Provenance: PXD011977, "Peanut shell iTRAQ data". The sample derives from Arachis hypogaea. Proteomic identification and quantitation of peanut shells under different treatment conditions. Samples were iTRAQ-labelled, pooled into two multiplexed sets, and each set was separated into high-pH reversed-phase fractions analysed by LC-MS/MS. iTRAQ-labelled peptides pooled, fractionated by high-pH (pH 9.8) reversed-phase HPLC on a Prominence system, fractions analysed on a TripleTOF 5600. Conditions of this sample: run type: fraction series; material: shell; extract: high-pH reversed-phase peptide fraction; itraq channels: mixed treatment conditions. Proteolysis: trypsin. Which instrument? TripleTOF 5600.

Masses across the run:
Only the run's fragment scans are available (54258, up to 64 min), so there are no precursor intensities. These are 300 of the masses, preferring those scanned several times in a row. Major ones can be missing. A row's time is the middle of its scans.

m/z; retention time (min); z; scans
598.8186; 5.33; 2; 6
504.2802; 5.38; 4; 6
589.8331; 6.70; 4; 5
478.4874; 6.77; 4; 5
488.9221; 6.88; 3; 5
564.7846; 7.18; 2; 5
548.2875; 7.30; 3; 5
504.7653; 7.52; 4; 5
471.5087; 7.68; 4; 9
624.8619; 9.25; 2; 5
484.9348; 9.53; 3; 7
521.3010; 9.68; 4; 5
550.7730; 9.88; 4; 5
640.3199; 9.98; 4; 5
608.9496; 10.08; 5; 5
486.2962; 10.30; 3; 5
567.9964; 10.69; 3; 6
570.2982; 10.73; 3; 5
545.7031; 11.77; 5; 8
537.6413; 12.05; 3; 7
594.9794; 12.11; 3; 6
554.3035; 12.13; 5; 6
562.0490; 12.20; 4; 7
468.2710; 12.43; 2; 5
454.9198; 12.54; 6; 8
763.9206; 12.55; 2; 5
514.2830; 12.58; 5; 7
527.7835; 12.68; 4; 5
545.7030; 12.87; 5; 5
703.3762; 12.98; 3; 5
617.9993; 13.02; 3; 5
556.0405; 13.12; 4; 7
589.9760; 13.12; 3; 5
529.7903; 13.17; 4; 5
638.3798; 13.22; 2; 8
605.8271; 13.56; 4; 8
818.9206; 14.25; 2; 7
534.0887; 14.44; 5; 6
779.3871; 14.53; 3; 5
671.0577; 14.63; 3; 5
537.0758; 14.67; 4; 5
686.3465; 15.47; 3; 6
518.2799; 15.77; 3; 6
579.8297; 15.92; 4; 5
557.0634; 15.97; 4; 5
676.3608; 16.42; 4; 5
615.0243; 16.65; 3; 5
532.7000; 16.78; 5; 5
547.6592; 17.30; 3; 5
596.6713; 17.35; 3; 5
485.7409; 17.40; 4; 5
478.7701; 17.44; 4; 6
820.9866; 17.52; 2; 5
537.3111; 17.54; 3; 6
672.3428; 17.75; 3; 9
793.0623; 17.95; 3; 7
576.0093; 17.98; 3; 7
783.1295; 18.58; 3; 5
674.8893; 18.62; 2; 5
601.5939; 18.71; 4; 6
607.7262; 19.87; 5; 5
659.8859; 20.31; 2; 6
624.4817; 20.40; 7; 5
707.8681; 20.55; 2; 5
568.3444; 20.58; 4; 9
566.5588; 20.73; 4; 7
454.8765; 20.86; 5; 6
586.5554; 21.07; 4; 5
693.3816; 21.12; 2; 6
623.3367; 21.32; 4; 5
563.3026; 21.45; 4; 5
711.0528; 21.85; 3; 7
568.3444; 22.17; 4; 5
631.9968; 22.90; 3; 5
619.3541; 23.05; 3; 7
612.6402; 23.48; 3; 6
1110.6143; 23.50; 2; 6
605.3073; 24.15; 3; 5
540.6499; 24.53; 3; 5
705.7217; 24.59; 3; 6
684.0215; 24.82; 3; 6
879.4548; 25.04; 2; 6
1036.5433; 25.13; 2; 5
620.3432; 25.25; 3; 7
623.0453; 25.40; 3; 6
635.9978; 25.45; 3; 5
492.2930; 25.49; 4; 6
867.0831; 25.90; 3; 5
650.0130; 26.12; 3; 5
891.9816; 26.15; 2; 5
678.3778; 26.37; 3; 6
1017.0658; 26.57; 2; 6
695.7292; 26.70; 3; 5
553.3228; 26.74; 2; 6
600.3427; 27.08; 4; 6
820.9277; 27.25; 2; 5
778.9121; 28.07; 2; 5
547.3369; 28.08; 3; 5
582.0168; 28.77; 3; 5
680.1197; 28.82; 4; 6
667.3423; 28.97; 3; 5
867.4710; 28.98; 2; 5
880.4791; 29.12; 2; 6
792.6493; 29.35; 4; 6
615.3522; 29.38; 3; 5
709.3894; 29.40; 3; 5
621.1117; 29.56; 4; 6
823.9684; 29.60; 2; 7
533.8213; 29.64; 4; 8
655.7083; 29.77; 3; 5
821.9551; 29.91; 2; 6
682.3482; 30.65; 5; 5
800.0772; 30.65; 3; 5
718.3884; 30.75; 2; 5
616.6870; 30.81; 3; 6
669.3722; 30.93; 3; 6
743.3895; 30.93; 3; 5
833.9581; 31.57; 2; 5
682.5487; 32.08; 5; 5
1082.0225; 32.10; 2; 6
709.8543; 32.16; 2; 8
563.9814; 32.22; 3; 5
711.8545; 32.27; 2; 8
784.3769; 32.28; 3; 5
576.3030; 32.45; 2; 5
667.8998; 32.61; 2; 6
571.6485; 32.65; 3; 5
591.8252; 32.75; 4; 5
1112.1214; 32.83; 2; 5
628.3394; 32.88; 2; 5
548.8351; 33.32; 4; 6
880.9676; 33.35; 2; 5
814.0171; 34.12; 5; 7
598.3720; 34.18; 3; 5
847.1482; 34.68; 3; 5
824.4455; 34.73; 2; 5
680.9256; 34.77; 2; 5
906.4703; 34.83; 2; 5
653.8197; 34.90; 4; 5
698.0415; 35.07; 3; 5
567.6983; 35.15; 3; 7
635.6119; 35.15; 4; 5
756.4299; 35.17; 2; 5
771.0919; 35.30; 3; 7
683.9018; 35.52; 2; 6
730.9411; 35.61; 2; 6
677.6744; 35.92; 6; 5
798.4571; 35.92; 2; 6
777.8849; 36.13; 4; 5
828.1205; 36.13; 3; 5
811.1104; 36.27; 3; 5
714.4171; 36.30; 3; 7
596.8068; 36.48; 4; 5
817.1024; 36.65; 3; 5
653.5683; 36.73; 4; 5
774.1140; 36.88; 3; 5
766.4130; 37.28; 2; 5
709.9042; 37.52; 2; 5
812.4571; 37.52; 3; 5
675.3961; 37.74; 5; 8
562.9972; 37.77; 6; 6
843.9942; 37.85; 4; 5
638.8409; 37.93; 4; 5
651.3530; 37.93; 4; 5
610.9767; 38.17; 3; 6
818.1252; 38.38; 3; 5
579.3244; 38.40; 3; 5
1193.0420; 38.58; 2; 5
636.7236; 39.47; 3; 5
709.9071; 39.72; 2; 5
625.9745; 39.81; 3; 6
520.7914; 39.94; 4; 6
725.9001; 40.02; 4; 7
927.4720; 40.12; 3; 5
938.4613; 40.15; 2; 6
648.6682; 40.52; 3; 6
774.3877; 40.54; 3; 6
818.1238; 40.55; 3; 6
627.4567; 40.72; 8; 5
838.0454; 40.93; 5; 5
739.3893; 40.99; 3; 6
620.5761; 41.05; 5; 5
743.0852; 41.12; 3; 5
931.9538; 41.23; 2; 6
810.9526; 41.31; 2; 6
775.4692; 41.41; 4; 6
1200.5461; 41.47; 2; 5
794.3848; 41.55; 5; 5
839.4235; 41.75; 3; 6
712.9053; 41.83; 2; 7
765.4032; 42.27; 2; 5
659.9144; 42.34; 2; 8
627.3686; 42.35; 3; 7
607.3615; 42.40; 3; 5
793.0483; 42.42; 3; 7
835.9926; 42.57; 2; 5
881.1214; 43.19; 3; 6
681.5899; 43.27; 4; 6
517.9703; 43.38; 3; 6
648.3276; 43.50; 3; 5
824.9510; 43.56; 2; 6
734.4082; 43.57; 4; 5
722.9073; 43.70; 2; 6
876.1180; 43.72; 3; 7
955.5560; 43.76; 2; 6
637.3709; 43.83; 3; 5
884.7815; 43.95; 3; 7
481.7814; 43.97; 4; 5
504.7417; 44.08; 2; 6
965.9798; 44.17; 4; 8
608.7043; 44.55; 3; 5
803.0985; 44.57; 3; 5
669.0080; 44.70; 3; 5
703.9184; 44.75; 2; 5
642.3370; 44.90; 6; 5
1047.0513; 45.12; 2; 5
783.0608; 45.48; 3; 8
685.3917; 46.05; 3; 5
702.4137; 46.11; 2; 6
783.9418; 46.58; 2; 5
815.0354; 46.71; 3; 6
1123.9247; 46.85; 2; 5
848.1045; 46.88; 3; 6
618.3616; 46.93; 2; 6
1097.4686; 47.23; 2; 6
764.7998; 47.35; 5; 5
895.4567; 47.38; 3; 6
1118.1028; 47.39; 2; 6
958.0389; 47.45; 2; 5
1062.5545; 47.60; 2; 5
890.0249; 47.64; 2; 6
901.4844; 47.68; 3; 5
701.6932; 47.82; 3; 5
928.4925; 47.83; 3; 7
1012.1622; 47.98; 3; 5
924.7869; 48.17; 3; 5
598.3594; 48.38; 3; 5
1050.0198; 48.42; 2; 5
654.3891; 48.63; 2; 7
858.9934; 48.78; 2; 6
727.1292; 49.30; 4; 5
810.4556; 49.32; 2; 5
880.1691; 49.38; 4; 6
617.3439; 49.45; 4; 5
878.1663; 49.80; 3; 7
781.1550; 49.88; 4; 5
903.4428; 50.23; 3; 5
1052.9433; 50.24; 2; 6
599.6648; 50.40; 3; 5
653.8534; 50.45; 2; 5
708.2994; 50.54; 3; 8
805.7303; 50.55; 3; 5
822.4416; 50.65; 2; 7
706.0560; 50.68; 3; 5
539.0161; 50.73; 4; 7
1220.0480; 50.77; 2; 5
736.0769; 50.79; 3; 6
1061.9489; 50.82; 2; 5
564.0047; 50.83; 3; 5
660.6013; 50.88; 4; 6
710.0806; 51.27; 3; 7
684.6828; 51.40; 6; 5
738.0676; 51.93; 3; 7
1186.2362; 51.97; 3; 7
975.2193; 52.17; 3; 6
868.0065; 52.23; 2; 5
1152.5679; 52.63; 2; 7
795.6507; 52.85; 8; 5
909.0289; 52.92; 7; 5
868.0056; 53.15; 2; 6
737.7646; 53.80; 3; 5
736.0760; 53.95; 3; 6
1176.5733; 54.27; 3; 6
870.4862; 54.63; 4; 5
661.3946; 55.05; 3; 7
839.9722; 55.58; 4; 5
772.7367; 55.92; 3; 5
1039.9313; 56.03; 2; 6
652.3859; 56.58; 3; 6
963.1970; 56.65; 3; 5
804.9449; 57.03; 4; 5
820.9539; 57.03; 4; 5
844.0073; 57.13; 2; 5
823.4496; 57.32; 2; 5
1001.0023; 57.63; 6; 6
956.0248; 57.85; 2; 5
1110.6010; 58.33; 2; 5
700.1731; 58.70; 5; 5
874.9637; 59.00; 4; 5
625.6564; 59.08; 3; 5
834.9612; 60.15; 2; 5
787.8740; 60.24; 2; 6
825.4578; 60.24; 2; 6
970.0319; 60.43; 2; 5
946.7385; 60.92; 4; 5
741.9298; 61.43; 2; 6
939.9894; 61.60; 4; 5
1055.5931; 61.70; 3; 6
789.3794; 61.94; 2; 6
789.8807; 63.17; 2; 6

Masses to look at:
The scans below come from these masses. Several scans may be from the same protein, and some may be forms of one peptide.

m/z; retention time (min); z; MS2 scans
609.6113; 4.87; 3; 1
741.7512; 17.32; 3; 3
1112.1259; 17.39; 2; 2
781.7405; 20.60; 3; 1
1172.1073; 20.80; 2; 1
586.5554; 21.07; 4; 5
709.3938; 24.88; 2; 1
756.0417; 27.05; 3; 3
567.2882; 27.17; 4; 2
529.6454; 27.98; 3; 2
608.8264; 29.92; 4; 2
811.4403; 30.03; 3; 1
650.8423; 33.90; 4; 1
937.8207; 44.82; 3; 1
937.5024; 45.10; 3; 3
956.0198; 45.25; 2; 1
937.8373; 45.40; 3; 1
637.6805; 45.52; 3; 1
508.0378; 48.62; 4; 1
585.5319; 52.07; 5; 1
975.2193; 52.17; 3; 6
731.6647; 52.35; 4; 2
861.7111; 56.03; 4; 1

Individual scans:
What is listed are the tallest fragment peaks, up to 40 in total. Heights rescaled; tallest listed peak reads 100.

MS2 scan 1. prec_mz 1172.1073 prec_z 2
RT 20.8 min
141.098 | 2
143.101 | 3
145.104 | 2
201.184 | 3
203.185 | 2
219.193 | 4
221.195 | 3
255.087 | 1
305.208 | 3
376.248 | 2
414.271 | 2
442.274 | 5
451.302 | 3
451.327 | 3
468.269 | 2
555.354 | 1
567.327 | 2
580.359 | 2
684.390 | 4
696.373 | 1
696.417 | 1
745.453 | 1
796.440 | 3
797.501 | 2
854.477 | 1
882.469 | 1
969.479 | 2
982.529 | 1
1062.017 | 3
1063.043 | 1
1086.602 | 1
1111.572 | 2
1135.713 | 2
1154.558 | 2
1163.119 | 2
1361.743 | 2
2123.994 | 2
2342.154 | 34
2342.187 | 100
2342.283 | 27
Top candidate: [+304.2054]-HLEIGSYQEWSEEK[+304.2054] (high)
Protein: phosphoenolpyruvate carboxylase (Ahy_A03g014768, A0A445DYI0)
Identified fragments: y1 at 451.327; y2 at 580.359; y4 at 796.440; y5 at 982.529; y6 at 1111.572; b1 at 442.274; b2 at 555.354; b3 at 684.390; b4 at 797.501; b7-H2O at 1086.602; a1 at 414.271; parent-H2O(2+) at 1163.119

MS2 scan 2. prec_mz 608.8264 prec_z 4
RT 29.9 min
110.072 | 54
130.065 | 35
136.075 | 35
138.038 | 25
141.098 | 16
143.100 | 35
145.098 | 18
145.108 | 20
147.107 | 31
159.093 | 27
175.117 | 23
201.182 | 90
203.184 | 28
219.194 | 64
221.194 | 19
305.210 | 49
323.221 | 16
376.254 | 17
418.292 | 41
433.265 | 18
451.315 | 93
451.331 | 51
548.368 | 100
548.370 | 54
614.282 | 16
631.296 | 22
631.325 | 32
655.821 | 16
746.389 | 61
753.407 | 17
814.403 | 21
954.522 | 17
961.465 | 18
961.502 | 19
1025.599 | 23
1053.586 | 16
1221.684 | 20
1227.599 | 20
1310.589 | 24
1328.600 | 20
Top candidate: [+304.2054]-AGMSYFHETIWTGVPK[+304.2054] (very high)
Protein: phosphoenolpyruvate carboxylase (Ahy_A03g014768, A0A445DYI0)
Identified fragments: y1 at 451.315; y2 at 548.370; b1 at 376.254; b2 at 433.265; b5 at 814.403; b6 at 961.465; b8 at 1227.599; b8(2+) at 614.282; b9 at 1328.600; b9-H2O at 1310.589; b9-H2O(2+) at 655.821; imm(H) at 110.072; imm(Y) at 136.075; imm(W) at 159.093; whole tag at 305.210

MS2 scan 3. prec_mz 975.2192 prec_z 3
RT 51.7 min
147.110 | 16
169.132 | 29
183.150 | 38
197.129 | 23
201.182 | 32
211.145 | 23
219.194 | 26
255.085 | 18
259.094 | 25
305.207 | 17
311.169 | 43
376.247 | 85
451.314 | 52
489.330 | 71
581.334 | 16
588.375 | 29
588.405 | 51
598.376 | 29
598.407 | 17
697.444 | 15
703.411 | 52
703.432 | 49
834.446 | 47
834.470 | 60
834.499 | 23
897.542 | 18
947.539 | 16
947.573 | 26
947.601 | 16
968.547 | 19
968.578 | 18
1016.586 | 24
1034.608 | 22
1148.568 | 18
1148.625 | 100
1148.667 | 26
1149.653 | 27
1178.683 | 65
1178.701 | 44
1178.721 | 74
Top candidate: [+304.2054]-ALVN[+0.9840]MISNPVNSTVPIAAEVFK[+304.2054] (very high)
Protein: Malate dehydrogenase (Ahy_B03g066347, A0A445A3S6)
Identified fragments: y1 at 451.314; y2 at 598.376; y3 at 697.444; y5 at 897.542; y6 at 968.578; y8 at 1178.701; b1 at 376.247; b2 at 489.330; b3 at 588.405; b4 at 703.432; b5 at 834.470; b6 at 947.539; b8 at 1148.625; y8-NH3(2+) at 581.334; b7-H2O at 1016.586; PV-CO internal at 169.132; PI-CO internal at 183.150; PV internal at 197.129; PI internal at 211.145; NPV internal at 311.169

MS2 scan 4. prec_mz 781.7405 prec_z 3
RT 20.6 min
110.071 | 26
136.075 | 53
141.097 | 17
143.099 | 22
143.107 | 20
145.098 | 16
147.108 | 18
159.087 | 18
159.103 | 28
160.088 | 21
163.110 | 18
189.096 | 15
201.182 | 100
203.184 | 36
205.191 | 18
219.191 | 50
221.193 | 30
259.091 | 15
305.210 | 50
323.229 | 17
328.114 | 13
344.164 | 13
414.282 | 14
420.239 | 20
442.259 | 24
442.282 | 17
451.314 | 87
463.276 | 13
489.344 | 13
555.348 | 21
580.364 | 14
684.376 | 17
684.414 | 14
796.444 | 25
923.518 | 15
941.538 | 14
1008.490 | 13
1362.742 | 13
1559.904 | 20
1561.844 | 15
Same neutral mass as scan 1, in a different charge state and at about the same time. Recurring here: that scan's b2, y2 and y4.
Top candidate: [+304.2054]-HLEIGSYQEWSEEK[+304.2054] (high)
Protein: phosphoenolpyruvate carboxylase (Ahy_A03g014768, A0A445DYI0)
Identified fragments: y1 at 451.314; y2 at 580.364; y4 at 796.444; b2 at 555.348; b6 at 941.538; b6-H2O at 923.518; a1 at 414.282; imm(H) at 110.071; imm(Y) at 136.075

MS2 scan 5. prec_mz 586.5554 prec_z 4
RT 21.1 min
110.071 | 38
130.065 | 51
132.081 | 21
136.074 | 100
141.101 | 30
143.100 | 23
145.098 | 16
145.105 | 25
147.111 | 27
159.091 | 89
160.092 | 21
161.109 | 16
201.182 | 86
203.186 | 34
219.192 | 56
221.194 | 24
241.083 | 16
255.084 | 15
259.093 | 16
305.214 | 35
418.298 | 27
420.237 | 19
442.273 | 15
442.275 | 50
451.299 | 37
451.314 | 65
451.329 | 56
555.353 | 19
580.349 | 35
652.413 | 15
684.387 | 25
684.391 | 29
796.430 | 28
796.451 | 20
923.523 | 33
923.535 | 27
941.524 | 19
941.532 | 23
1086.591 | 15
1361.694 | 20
The same neutral mass as scan 4, in a different charge state. The peaks in common include that scan's b2, b6, y1 and y4.
Top candidate: [+304.2054]-HLEIGSYQEWSEEK[+304.2054] (very high)
Protein: phosphoenolpyruvate carboxylase (Ahy_A03g014768, A0A445DYI0)
Identified fragments: y1 at 451.314; y2 at 580.349; y4 at 796.430; b1 at 442.273; b2 at 555.353; b3 at 684.391; b6 at 941.532; b9 at 1361.694; b6-H2O at 923.523; b7-H2O at 1086.591; imm(H) at 110.071; imm(Y) at 136.074; imm(W) at 159.091

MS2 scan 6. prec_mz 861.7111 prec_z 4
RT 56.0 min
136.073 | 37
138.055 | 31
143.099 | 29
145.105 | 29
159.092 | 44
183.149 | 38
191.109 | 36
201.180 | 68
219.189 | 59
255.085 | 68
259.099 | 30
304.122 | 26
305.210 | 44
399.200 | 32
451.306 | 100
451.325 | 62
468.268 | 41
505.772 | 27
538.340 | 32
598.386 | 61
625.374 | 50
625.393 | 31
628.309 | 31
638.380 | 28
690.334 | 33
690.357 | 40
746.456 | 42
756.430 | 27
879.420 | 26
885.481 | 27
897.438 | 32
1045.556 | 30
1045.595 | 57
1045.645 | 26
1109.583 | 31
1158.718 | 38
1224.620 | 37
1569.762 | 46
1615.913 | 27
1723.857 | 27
Top candidate: [+304.2054]-YC[+57.0215]PTALVNMISNPVNSTVPIAAEVFK[+304.2054] (high)
Protein: Malate dehydrogenase (Ahy_B03g066347, A0A445A3S6)
Identified fragments: y1 at 451.325; y2 at 598.386; y17(2+) at 1045.595; b1 at 468.268; b2 at 628.309; b5 at 897.438; b7 at 1109.583; b5-H2O at 879.420; imm(Y) at 136.073; whole tag at 305.210

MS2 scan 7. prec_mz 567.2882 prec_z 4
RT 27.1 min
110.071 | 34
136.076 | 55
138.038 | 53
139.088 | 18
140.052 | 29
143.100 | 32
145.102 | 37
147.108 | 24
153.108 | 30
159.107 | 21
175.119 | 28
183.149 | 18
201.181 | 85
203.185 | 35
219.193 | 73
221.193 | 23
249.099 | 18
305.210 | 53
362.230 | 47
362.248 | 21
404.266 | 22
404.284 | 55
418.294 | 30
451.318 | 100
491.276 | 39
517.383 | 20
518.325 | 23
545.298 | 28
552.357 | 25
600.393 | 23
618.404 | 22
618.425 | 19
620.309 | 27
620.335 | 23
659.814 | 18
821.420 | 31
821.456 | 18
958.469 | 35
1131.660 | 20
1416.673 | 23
Top candidate: [+304.2054]-GEETQVTMQHFEAAIDR (high)
Protein: AAA+ ATPase domain-containing protein (Ahy_A03g016729, A0A445E465)
Identified fragments: y1 at 175.119; y5 at 545.298; y7 at 821.420; y8 at 958.469; y11(2+) at 659.814; b1 at 362.230; b2 at 491.276; b3 at 620.309; imm(H) at 110.071; whole tag at 305.210

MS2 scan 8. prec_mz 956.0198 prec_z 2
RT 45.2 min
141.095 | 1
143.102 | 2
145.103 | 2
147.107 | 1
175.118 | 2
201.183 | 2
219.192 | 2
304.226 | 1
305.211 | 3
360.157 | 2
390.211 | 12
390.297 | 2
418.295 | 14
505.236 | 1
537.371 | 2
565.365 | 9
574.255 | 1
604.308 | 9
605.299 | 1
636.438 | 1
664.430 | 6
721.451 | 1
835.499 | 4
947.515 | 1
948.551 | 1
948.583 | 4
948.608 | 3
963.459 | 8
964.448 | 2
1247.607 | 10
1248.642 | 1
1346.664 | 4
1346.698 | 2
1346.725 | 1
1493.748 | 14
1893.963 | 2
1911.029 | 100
Top candidate: [+304.2054]-LFVGNLPFDVDSQR (very high)
Protein: RRM domain-containing protein (Ahy_B01g054087, A0A445AT93)
Identified fragments: y1 at 175.118; y3 at 390.211; y4 at 505.236; y5 at 604.308; y8 at 963.459; y11 at 1247.607; y12 at 1346.664; y13 at 1493.748; b1 at 418.295; b2 at 565.365; b3 at 664.430; b4 at 721.451; b5 at 835.499; b6 at 948.583; a1 at 390.297; a2 at 537.371; a3 at 636.438; parent-NH3(2+) at 947.515; parent at 1911.029; PFD internal at 360.157; PFDVD internal at 574.255; whole tag at 305.211

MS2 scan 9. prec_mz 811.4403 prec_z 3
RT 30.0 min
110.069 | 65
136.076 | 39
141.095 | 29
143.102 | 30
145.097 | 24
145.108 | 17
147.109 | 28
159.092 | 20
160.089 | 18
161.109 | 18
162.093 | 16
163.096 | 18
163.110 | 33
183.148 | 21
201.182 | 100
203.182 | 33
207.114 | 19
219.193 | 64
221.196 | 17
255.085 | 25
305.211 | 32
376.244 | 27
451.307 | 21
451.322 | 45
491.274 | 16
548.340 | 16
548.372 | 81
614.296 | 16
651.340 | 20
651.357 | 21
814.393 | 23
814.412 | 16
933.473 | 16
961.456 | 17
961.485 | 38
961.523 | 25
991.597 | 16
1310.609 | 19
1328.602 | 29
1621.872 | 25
The same neutral mass as scan 2, in a different charge state and at about the same time. Recurring here: scan 2's b1, b5, b6, b8(2+), b9, y1 and y2.
Top candidate: [+304.2054]-AGMSYFHETIWTGVPK[+304.2054] (high)
Protein: phosphoenolpyruvate carboxylase (Ahy_A03g014768, A0A445DYI0)
Identified fragments: y1 at 451.322; y2 at 548.372; y6 at 991.597; b1 at 376.244; b4 at 651.340; b5 at 814.412; b6 at 961.485; b8(2+) at 614.296; b9 at 1328.602; b11(2+) at 814.393; b9-H2O at 1310.609; imm(H) at 110.069; imm(Y) at 136.076; imm(W) at 159.092; whole tag at 305.211

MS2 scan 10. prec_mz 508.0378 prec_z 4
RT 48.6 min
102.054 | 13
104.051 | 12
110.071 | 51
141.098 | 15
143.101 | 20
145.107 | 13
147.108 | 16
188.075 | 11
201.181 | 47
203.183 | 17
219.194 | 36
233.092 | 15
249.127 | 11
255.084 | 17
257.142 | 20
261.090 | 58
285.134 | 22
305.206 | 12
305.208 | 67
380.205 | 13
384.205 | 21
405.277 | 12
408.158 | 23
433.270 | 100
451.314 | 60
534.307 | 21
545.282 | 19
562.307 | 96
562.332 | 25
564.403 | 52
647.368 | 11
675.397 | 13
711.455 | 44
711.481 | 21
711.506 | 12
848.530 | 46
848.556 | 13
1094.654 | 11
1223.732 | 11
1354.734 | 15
Top candidate: [+304.2054]-QEIMEFVHFLK[+304.2054] (very high)
Protein: AAA+ ATPase domain-containing protein (Ahy_A03g016729, A0A445E465)
Identified fragments: y1 at 451.314; y2 at 564.403; y3 at 711.481; y4 at 848.530; y6 at 1094.654; y7 at 1223.732; y8 at 1354.734; b1 at 433.270; b2 at 562.307; b3 at 675.397; b2-NH3 at 545.282; a1 at 405.277; ME internal at 261.090; HF internal at 285.134; FVH internal at 384.205; MEF internal at 408.158; imm(E) at 102.054; imm(M) at 104.051; imm(H) at 110.071

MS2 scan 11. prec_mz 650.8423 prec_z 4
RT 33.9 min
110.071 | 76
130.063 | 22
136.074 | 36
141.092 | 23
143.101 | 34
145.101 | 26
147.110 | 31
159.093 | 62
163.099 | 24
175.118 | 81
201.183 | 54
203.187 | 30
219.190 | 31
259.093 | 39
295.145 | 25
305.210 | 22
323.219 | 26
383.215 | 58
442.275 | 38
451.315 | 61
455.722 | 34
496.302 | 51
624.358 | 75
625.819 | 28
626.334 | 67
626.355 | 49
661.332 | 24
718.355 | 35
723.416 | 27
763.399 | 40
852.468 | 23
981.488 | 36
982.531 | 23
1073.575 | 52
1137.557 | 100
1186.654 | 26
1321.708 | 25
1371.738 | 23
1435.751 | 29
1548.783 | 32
Top candidate: [+304.2054]-SFSHM[+15.9949]LNLANLAEEVQIAHR (very high)
Protein: phosphoenolpyruvate carboxylase (Ahy_A03g014768, A0A445DYI0)
Identified fragments: y1 at 175.118; y3 at 383.215; y4 at 496.302; y5 at 624.358; y6 at 723.416; y7 at 852.468; b3 at 626.355; b4 at 763.399; b5(2+) at 455.722; b7 at 1137.557; b8(2+) at 625.819; b9 at 1321.708; b10 at 1435.751; b10(2+) at 718.355; b8-CH4SO at 1186.654; b10-CH4SO at 1371.738; EE internal at 259.093; imm(H) at 110.071; whole tag at 305.210

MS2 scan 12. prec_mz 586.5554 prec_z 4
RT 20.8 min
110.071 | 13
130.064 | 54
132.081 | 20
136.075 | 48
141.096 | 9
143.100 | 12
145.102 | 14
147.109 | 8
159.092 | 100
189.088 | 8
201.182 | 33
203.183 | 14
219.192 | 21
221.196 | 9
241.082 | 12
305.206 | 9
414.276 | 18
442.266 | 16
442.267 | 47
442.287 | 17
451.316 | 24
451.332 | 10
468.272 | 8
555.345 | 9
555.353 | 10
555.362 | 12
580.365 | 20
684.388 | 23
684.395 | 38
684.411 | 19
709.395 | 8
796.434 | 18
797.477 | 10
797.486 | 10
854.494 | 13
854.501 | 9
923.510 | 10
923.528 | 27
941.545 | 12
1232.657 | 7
Same precursor as scan 5 and at about the same time. Shared peaks include that scan's b1, b2, b3, b6, y1 and y4.
Top candidate: [+304.2054]-HLEIGSYQEWSEEK[+304.2054] (very high)
Protein: phosphoenolpyruvate carboxylase (Ahy_A03g014768, A0A445DYI0)
Identified fragments: y1 at 451.316; y2 at 580.365; y3 at 709.395; y4 at 796.434; b1 at 442.267; b2 at 555.353; b3 at 684.395; b4 at 797.486; b5 at 854.501; b6 at 941.545; b8 at 1232.657; b6-H2O at 923.528; a1 at 414.276; imm(H) at 110.071; imm(Y) at 136.075; imm(W) at 159.092

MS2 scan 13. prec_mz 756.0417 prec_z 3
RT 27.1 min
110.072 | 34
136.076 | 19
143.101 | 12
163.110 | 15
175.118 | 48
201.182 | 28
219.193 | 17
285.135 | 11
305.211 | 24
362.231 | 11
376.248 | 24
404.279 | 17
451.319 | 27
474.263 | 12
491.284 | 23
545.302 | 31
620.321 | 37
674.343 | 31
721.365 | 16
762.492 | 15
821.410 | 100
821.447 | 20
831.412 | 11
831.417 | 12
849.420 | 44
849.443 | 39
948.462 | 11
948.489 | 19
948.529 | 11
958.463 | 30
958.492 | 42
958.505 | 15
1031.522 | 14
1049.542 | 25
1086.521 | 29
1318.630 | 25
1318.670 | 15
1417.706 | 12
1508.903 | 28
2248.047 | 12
Same neutral mass as scan 7, at another charge and at about the same time. Recurring here: that scan's b1, b2, b3, y1, y5, y7 and y8.
Top candidate: [+304.2054]-GEETQVTMQHFEAAIDR (very high)
Protein: AAA+ ATPase domain-containing protein (Ahy_A03g016729, A0A445E465)
Identified fragments: y1 at 175.118; y4 at 474.263; y5 at 545.302; y6 at 674.343; y7 at 821.410; y8 at 958.463; y9 at 1086.521; y11 at 1318.630; y12 at 1417.706; b1 at 362.231; b2 at 491.284; b3 at 620.321; b4 at 721.365; b5 at 849.420; b6 at 948.489; b7 at 1049.542; b5-H2O at 831.417; b7-H2O at 1031.522; HF internal at 285.135; imm(H) at 110.072; whole tag at 305.211

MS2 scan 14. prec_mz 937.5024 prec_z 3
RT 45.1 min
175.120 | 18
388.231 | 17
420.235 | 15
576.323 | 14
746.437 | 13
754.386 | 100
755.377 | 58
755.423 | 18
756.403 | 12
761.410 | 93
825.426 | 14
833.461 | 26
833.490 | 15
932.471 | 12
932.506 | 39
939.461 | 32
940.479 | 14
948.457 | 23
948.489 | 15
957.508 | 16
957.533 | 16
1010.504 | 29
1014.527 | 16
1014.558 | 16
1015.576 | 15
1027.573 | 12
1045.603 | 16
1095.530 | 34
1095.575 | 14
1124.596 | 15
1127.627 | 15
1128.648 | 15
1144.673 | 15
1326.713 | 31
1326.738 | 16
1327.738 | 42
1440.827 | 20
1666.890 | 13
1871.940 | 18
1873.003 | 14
Top candidate: [+304.2054]-GTSPVEGIVTLTQQFN[+0.9840]GSTTVNVR (high)
Protein: Superoxide dismutase [Cu-Zn] (Ahy_B08g094008, A0A444Y7P1)
Identified fragments: y1 at 175.120; y3 at 388.231; y8 at 833.461; y9 at 948.489; y10 at 1095.530; b5 at 746.437; b7 at 932.506; b8 at 1045.603; b9 at 1144.673; y15-NH3(2+) at 825.426; b8-H2O at 1027.573

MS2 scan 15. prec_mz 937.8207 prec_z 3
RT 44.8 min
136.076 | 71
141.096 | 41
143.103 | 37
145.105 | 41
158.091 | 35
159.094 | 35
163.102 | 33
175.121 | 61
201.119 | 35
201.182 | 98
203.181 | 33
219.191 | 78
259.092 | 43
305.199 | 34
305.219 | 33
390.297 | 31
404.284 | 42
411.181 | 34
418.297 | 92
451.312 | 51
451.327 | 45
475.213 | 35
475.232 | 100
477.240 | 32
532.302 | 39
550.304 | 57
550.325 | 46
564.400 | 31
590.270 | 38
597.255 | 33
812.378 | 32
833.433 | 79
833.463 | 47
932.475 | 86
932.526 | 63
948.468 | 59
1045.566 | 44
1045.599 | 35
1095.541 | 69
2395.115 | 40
Top candidate: [+304.2054]-GTSPVEGIVTLTQQFN[+0.9840]GSTTVNVR at M+1 (very low); [+304.2054]-GTSPVEGIVTLTQQ[+0.9840]FN[+0.9840]GSTTVNVR (very low); [+304.2054]-GTSPVEGIVTLTQ[+0.9840]QFN[+0.9840]GSTTVNVR (very low)
Protein: Superoxide dismutase [Cu-Zn] (Ahy_B08g094008, A0A444Y7P1)
Identified fragments (top candidate): y1 at 175.121; y8 at 833.433; y9 at 948.468; y10 at 1095.541; b3 at 550.304; b8 at 1045.599; y1-NH3 at 158.091; b3-H2O at 532.302

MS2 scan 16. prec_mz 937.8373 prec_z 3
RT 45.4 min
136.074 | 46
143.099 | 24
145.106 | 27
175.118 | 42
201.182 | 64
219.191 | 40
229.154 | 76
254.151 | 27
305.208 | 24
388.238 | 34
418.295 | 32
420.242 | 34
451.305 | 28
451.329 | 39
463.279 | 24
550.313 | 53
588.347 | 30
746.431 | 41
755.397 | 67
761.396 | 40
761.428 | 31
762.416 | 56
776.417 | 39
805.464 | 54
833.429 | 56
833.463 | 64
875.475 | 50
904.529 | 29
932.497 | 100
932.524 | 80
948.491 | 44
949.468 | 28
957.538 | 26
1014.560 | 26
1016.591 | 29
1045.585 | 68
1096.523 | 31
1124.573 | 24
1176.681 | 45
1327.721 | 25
Top candidate: [+304.2054]-GTSPVEGIVTLTQQFN[+0.9840]GSTTVNVR at M+1 (moderate); [+304.2054]-GTSPVEGIVTLTQ[+0.9840]QFNGSTTVNVR at M+1 (very low); [+304.2054]-GTSPVEGIVTLTQQFN[+0.9840]GSTTVN[+0.9840]VR (very low)
Protein: Superoxide dismutase [Cu-Zn] (Ahy_B08g094008, A0A444Y7P1), if the peptide is right
Identified fragments (top candidate): y1 at 175.118; y5 at 588.347; y7 at 776.417; y8 at 833.463; y9 at 948.491; b2 at 463.279; b3 at 550.313; b5 at 746.431; b6 at 875.475; b7 at 932.497; b8 at 1045.585

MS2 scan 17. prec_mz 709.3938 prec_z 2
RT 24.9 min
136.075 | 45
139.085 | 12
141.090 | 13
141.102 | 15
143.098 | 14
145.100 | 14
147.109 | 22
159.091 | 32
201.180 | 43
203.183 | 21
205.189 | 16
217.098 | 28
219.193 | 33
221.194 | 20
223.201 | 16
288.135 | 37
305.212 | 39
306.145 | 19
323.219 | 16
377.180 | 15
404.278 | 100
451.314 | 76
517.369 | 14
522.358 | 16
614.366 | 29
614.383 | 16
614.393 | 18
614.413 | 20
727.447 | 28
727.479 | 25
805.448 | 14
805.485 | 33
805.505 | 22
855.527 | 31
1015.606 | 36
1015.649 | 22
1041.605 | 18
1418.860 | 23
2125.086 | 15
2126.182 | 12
Top candidate: FSAAWQLYK[+304.2054] (very high)
Protein: phosphoenolpyruvate carboxylase (Ahy_A03g014768, A0A445DYI0)
Identified fragments: y1 at 451.314; y2 at 614.383; y4 at 855.527; y5 at 1041.605; b3 at 306.145; b4 at 377.180; b2-H2O at 217.098; b3-H2O at 288.135; imm(Y) at 136.075; imm(W) at 159.091; whole tag at 305.212

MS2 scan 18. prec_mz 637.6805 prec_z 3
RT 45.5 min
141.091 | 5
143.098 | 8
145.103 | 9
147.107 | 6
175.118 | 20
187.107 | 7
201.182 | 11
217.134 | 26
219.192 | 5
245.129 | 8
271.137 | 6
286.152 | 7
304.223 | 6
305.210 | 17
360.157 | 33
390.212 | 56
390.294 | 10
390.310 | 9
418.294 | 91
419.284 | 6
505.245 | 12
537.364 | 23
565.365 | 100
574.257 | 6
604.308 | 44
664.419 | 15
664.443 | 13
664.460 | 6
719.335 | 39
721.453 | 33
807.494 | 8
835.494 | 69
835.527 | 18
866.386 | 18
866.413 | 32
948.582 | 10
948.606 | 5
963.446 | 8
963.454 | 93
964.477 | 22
The same neutral mass as scan 8, in a different charge state and at about the same time. Recurring here: that scan's b4, b5, b6, y1, y3, y4, y5 and y8.
Top candidate: [+304.2054]-LFVGNLPFDVDSQR (very high)
Protein: RRM domain-containing protein (Ahy_B01g054087, A0A445AT93)
Identified fragments: y1 at 175.118; y3 at 390.212; y4 at 505.245; y5 at 604.308; y6 at 719.335; y7 at 866.413; y8 at 963.454; b1 at 418.294; b2 at 565.365; b3 at 664.443; b4 at 721.453; b5 at 835.494; b6 at 948.582; y2-NH3 at 286.152; a1 at 390.294; a2 at 537.364; PF-CO internal at 217.134; PF internal at 245.129; PFD internal at 360.157

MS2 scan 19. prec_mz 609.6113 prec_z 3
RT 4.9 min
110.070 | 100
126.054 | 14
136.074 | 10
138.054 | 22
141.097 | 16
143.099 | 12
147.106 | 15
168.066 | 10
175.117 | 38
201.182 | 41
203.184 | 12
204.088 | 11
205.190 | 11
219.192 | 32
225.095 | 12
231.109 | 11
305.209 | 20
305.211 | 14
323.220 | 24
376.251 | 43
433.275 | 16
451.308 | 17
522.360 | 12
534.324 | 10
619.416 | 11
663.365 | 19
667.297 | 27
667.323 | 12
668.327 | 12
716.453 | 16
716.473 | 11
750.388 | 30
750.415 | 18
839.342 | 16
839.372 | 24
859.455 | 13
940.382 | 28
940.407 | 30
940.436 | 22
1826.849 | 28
Top candidate: [+304.2054]-AGTESHTGDTEFDR (high)
Protein: 60S ribosomal protein (Ahy_B09g099332, A0A444XTM3)
Identified fragments: y1 at 175.117; y5 at 667.297; y7 at 839.342; y8 at 940.407; b1 at 376.251; b2 at 433.275; b3 at 534.324; b4 at 663.365; b5 at 750.388; parent at 1826.849; imm(H) at 110.070

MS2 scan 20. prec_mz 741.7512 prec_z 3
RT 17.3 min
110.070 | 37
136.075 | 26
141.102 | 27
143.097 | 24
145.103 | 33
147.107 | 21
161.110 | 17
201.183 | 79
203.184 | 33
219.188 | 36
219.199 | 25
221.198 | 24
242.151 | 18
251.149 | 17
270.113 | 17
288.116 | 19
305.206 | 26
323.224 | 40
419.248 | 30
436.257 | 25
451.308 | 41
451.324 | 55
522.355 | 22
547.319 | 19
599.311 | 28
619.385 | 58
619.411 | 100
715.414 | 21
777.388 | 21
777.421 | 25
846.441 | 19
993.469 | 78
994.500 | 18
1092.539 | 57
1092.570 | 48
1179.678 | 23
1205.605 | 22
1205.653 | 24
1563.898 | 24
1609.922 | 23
Top candidate: [+304.2054]-NQTESEVIQGTLPAK[+304.2054] (very high)
Protein: AAA+ ATPase domain-containing protein (Ahy_A03g016729, A0A445E465)
Identified fragments: y1 at 451.324; y2 at 522.355; y3 at 619.411; b1 at 419.248; b2 at 547.319; b6 at 993.469; b7 at 1092.539; b8 at 1205.653; y11-NH3(2+) at 715.414; b5-H2O at 846.441

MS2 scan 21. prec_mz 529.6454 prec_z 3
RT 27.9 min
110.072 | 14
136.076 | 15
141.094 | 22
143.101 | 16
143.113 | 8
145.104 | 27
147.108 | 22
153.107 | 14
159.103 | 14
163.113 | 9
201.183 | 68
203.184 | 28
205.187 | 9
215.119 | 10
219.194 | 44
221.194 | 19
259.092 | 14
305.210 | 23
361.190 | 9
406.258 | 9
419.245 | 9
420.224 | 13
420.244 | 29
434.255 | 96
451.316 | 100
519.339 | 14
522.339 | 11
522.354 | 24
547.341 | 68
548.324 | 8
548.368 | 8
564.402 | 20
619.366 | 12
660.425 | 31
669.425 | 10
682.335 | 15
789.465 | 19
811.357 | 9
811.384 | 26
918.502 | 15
Top candidate: [+304.2054]-ELIEEFAK[+304.2054] (very high)
Protein: Chaperone protein dnaJ (Ahy_A04g020287, A0A445DHJ6)
Identified fragments: y1 at 451.316; y2 at 522.354; y3 at 669.425; b1 at 434.255; b2 at 547.341; b3 at 660.425; b4 at 789.465; b5 at 918.502; a1 at 406.258; a2 at 519.339; EE internal at 259.092; whole tag at 305.210

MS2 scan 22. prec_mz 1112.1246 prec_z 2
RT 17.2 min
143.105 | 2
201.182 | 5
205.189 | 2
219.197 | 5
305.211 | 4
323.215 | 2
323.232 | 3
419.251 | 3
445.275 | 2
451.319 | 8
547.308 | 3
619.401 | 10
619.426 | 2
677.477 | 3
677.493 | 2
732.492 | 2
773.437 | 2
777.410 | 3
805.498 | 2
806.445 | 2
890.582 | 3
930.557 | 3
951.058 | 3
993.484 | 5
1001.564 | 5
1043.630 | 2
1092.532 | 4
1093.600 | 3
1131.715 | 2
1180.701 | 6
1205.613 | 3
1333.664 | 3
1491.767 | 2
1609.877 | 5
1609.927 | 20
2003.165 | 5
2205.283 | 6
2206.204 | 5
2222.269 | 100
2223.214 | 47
Same neutral mass as scan 20, at another charge and at about the same time. The peaks in common include scan 20's b1, b2, b6, b7, y1 and y3.
Top candidate: [+304.2054]-NQTESEVIQGTLPAK[+304.2054] (very high)
Protein: AAA+ ATPase domain-containing protein (Ahy_A03g016729, A0A445E465)
Identified fragments: y1 at 451.319; y3 at 619.401; y4 at 732.492; y8 at 1131.715; b1 at 419.251; b2 at 547.308; b4 at 777.410; b6 at 993.484; b7 at 1092.532; b8 at 1205.613; b9 at 1333.664; b11 at 1491.767; whole tag at 305.211

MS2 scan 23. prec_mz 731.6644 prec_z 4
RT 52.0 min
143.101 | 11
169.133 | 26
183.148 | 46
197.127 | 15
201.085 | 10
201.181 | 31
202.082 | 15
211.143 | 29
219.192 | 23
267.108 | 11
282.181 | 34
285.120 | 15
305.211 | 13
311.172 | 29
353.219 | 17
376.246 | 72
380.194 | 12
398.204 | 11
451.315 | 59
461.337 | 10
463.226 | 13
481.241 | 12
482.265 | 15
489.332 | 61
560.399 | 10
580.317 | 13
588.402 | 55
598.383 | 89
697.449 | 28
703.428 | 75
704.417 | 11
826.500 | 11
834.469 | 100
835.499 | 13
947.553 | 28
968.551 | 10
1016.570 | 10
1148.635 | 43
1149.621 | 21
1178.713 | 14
Same neutral mass as scan 3, at another charge and at about the same time. Recurring here: scan 3's b4, b5, b6, b8, y1, y2, y3 and y8.
Top candidate: [+304.2054]-ALVN[+0.9840]MISNPVNSTVPIAAEVFK[+304.2054] (very high)
Protein: Malate dehydrogenase (Ahy_B03g066347, A0A445A3S6)
Identified fragments: y1 at 451.315; y2 at 598.383; y3 at 697.449; y4 at 826.500; y8 at 1178.713; b1 at 376.246; b2 at 489.332; b3 at 588.402; b4 at 703.428; b5 at 834.469; b6 at 947.553; b8 at 1148.635; b7-H2O at 1016.570; a2 at 461.337; a3 at 560.399; PV-CO internal at 169.133; PI-CO internal at 183.148; PV internal at 197.127; AE internal at 201.085; SN internal at 202.082; PI internal at 211.143; PIA internal at 282.181; NPV internal at 311.172; PIAA internal at 353.219; SNPV internal at 398.204; whole tag at 305.211

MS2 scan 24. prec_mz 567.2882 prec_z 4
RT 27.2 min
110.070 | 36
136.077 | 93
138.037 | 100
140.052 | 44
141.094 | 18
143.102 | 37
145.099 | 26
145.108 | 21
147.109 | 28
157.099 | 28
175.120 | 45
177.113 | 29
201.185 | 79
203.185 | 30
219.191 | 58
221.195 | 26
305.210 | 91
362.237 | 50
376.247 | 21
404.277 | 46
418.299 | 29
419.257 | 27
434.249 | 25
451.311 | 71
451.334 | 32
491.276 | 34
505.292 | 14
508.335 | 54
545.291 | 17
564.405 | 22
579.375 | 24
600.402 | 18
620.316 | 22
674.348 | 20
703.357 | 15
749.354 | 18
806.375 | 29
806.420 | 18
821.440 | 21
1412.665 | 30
The same precursor as scan 7 and at about the same time. The peaks in common include that scan's b1, b2, b3 and y1.
Top candidate: [+304.2054]-GEETQVTMQHFEAAIDR (high)
Protein: AAA+ ATPase domain-containing protein (Ahy_A03g016729, A0A445E465)
Identified fragments: y1 at 175.120; y6 at 674.348; b1 at 362.237; b2 at 491.276; b3 at 620.316; b4-H2O at 703.357; imm(H) at 110.070

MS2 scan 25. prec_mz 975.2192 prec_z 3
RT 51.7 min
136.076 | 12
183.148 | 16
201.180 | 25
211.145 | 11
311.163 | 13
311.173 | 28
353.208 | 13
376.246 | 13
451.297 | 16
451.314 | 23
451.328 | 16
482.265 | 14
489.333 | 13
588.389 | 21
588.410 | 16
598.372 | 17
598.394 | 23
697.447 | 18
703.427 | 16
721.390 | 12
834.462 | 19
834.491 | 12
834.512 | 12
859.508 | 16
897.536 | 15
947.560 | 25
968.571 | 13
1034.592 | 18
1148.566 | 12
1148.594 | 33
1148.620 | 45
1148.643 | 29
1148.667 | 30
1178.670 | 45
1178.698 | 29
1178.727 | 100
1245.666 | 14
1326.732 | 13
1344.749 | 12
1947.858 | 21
Same precursor as scan 3 and at about the same time. Shared peaks include that scan's b5, b6, b8, y1, y3, y5, y6 and y8.
Top candidate: [+304.2054]-ALVN[+0.9840]MISNPVNSTVPIAAEVFK[+304.2054] (very high)
Protein: Malate dehydrogenase (Ahy_B03g066347, A0A445A3S6)
Identified fragments: y1 at 451.314; y2 at 598.394; y3 at 697.447; y5 at 897.536; y6 at 968.571; y8 at 1178.698; b1 at 376.246; b2 at 489.333; b3 at 588.410; b4 at 703.427; b5 at 834.462; b6 at 947.560; b7 at 1034.592; b8 at 1148.620; b9 at 1245.666; b10 at 1344.749; b10-H2O at 1326.732; NPV internal at 311.173

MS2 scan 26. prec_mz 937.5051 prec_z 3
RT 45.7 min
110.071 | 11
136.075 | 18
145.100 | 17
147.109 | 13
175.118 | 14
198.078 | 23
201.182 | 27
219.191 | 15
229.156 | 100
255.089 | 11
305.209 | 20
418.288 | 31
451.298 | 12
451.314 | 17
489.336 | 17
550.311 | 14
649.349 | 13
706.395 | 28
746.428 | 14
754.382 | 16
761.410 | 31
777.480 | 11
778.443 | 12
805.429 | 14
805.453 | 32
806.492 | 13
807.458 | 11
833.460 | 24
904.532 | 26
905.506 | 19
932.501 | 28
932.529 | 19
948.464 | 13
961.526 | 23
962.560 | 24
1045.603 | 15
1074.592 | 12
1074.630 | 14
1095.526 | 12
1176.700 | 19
The same precursor as scan 14. Shared peaks include scan 14's b5, b7, b8, y1, y8 and y10.
Top candidate: [+304.2054]-GTSPVEGIVTLTQQFN[+0.9840]GSTTVNVR (low); [+304.2054]-GTSPVEGIVTLTQQFNGSTTVN[+0.9840]VR (very low)
The doubt is over which residue is modified.
Protein: Superoxide dismutase [Cu-Zn] (Ahy_B08g094008, A0A444Y7P1), if the peptide is right
Identified fragments (top candidate): y1 at 175.118; y8 at 833.460; y9 at 948.464; y10 at 1095.526; b3 at 550.311; b5 at 746.428; b7 at 932.501; b8 at 1045.603; whole tag at 305.209

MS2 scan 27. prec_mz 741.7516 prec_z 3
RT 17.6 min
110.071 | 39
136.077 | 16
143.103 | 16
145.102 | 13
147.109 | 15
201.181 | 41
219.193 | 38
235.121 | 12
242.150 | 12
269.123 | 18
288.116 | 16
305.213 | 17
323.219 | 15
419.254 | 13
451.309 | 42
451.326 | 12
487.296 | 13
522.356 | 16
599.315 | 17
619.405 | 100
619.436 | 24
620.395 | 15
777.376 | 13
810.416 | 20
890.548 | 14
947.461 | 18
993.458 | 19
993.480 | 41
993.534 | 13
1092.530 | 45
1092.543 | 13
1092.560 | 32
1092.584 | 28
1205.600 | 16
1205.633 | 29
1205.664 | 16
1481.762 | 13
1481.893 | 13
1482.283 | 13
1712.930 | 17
Same precursor as scan 20 and at about the same time. Shared peaks include scan 20's b1, b6, b7, b8, y1, y2 and y3.
Top candidate: [+304.2054]-NQTESEVIQGTLPAK[+304.2054] (very high)
Protein: AAA+ ATPase domain-containing protein (Ahy_A03g016729, A0A445E465)
Identified fragments: y1 at 451.326; y2 at 522.356; y3 at 619.405; y6 at 890.548; b1 at 419.254; b6 at 993.480; b7 at 1092.543; b8 at 1205.633; whole tag at 305.213

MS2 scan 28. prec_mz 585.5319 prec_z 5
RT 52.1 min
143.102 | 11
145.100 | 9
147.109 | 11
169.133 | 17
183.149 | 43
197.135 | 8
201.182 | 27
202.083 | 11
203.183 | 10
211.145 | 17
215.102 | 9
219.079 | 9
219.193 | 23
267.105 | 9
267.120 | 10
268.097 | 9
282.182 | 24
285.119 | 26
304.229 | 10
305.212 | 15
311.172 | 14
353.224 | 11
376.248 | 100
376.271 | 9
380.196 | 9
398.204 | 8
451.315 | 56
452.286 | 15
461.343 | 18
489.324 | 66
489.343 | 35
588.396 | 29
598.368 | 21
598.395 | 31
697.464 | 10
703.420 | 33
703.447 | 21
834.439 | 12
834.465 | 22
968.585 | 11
The same neutral mass as scan 23, in a different charge state and at about the same time. The peaks in common include scan 23's b1, b2, b3, b4, b5, y1, y2 and y3.
Top candidate: [+304.2054]-ALVN[+0.9840]MISNPVNSTVPIAAEVFK[+304.2054] (high)
Protein: Malate dehydrogenase (Ahy_B03g066347, A0A445A3S6)
Identified fragments: y1 at 451.315; y2 at 598.395; y3 at 697.464; y6 at 968.585; b1 at 376.248; b2 at 489.343; b3 at 588.396; b4 at 703.420; b5 at 834.465; a2 at 461.343; PI-CO internal at 183.149; SN internal at 202.083; PI internal at 211.145; VN[+0.9840] internal at 215.102; PIA internal at 282.182; NPV internal at 311.172; SNPV internal at 398.204; whole tag at 305.212

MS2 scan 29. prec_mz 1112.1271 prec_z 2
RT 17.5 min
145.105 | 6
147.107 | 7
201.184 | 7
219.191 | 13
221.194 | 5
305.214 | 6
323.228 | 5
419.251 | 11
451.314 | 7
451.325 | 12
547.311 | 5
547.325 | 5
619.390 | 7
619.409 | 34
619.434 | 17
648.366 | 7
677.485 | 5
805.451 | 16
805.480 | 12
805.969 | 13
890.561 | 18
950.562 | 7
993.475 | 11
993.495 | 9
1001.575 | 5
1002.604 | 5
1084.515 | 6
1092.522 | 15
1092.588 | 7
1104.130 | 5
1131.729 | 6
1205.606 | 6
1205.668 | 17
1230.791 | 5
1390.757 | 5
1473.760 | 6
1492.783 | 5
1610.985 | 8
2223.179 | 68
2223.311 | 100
The same precursor as scan 22 and at about the same time. Recurring here: scan 22's b1, b2, b6, y1 and y3.
Top candidate: [+304.2054]-NQTESEVIQGTLPAK[+304.2054] (very high)
Protein: AAA+ ATPase domain-containing protein (Ahy_A03g016729, A0A445E465)
Identified fragments: y1 at 451.314; y3 at 619.409; y6 at 890.561; y9 at 1230.791; b1 at 419.251; b2 at 547.311; b3 at 648.366; b6 at 993.475; y7-NH3 at 1001.575; b11-H2O at 1473.760; whole tag at 305.214

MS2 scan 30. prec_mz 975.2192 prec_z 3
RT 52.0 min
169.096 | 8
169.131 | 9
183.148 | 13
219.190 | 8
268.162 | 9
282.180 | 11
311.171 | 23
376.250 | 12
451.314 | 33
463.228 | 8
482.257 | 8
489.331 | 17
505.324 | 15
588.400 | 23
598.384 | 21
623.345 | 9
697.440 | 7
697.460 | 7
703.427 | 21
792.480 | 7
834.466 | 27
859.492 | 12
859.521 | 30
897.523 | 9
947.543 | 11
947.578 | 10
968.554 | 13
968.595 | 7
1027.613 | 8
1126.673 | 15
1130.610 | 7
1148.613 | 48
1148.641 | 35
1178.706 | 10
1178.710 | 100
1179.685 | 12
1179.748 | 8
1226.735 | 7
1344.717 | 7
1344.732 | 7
The same precursor as scan 3 and at about the same time. Recurring here: that scan's b5, b6, b8, y1, y2, y3, y5 and y8.
Top candidate: [+304.2054]-ALVN[+0.9840]MISNPVNSTVPIAAEVFK[+304.2054] (very high)
Protein: Malate dehydrogenase (Ahy_B03g066347, A0A445A3S6)
Identified fragments: y1 at 451.314; y2 at 598.384; y3 at 697.460; y5 at 897.523; y6 at 968.554; y8 at 1178.710; b1 at 376.250; b2 at 489.331; b3 at 588.400; b4 at 703.427; b5 at 834.466; b6 at 947.543; b8 at 1148.641; b10 at 1344.732; b8-H2O at 1130.610; PIA internal at 282.180; NPV internal at 311.171; PIAAE internal at 482.257

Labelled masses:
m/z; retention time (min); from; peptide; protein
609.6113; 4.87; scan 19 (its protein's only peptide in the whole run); [+304.2054]-AGTESHTGDTEFDR; 60S ribosomal protein (A0A444XTM3) (rests on one peptide)
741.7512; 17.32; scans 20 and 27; [+304.2054]-NQTESEVIQGTLPAK[+304.2054]; AAA+ ATPase domain-containing protein (A0A445E465)
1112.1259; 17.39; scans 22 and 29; [+304.2054]-NQTESEVIQGTLPAK[+304.2054]; AAA+ ATPase domain-containing protein (A0A445E465)
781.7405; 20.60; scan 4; [+304.2054]-HLEIGSYQEWSEEK[+304.2054]; phosphoenolpyruvate carboxylase (A0A445DYI0)
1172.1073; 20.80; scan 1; [+304.2054]-HLEIGSYQEWSEEK[+304.2054]; phosphoenolpyruvate carboxylase (A0A445DYI0)
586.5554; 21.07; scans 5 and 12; [+304.2054]-HLEIGSYQEWSEEK[+304.2054]; phosphoenolpyruvate carboxylase (A0A445DYI0)
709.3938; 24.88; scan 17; FSAAWQLYK[+304.2054]; phosphoenolpyruvate carboxylase (A0A445DYI0)
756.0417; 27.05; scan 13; [+304.2054]-GEETQVTMQHFEAAIDR; AAA+ ATPase domain-containing protein (A0A445E465)
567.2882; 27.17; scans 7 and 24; [+304.2054]-GEETQVTMQHFEAAIDR; AAA+ ATPase domain-containing protein (A0A445E465)
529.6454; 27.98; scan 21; [+304.2054]-ELIEEFAK[+304.2054]; Chaperone protein dnaJ (A0A445DHJ6)
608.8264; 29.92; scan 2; [+304.2054]-AGMSYFHETIWTGVPK[+304.2054]; phosphoenolpyruvate carboxylase (A0A445DYI0)
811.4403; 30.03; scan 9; [+304.2054]-AGMSYFHETIWTGVPK[+304.2054]; phosphoenolpyruvate carboxylase (A0A445DYI0)
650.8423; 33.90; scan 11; [+304.2054]-SFSHM[+15.9949]LNLANLAEEVQIAHR; phosphoenolpyruvate carboxylase (A0A445DYI0)
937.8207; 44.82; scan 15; [+304.2054]-GTSPVEGIVTLTQQFN[+0.9840]GSTTVNVR at M+1 (modification uncertain); Superoxide dismutase [Cu-Zn] (A0A444Y7P1)
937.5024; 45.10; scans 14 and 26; [+304.2054]-GTSPVEGIVTLTQQFN[+0.9840]GSTTVNVR; Superoxide dismutase [Cu-Zn] (A0A444Y7P1)
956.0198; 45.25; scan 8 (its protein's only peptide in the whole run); [+304.2054]-LFVGNLPFDVDSQR; RRM domain-containing protein (A0A445AT93) (rests on one peptide)
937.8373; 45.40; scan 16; [+304.2054]-GTSPVEGIVTLTQQFN[+0.9840]GSTTVNVR at M+1 (uncertain); Superoxide dismutase [Cu-Zn] (A0A444Y7P1), if the peptide is right
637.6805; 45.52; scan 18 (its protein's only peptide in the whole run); [+304.2054]-LFVGNLPFDVDSQR; RRM domain-containing protein (A0A445AT93) (rests on one peptide)
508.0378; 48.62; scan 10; [+304.2054]-QEIMEFVHFLK[+304.2054]; AAA+ ATPase domain-containing protein (A0A445E465)
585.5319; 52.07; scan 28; [+304.2054]-ALVN[+0.9840]MISNPVNSTVPIAAEVFK[+304.2054]; Malate dehydrogenase (A0A445A3S6)
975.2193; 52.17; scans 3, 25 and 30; [+304.2054]-ALVN[+0.9840]MISNPVNSTVPIAAEVFK[+304.2054]; Malate dehydrogenase (A0A445A3S6)
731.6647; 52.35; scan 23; [+304.2054]-ALVN[+0.9840]MISNPVNSTVPIAAEVFK[+304.2054]; Malate dehydrogenase (A0A445A3S6)
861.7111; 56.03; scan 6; [+304.2054]-YC[+57.0215]PTALVNMISNPVNSTVPIAAEVFK[+304.2054]; Malate dehydrogenase (A0A445A3S6)

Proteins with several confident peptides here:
- Scans 1, 2, 4, 5, 9, 11, 12 and 17: 4 peptides of phosphoenolpyruvate carboxylase (Ahy_A03g014768, A0A445DYI0). These scans cover residues 96-115, 237-252, 477-490 and 616-624 of its 976 residues.
- Scans 3, 6, 23, 25, 28 and 30: 2 peptides of Malate dehydrogenase (Ahy_B03g066347, A0A445A3S6). These scans cover residues 140-165 of its 345 residues.
- Scans 7, 10, 13, 20, 22, 24, 27 and 29: 3 peptides of AAA+ ATPase domain-containing protein (Ahy_A03g016729, A0A445E465). These scans cover residues 482-496, 617-627 and 833-849 of its 1095 residues.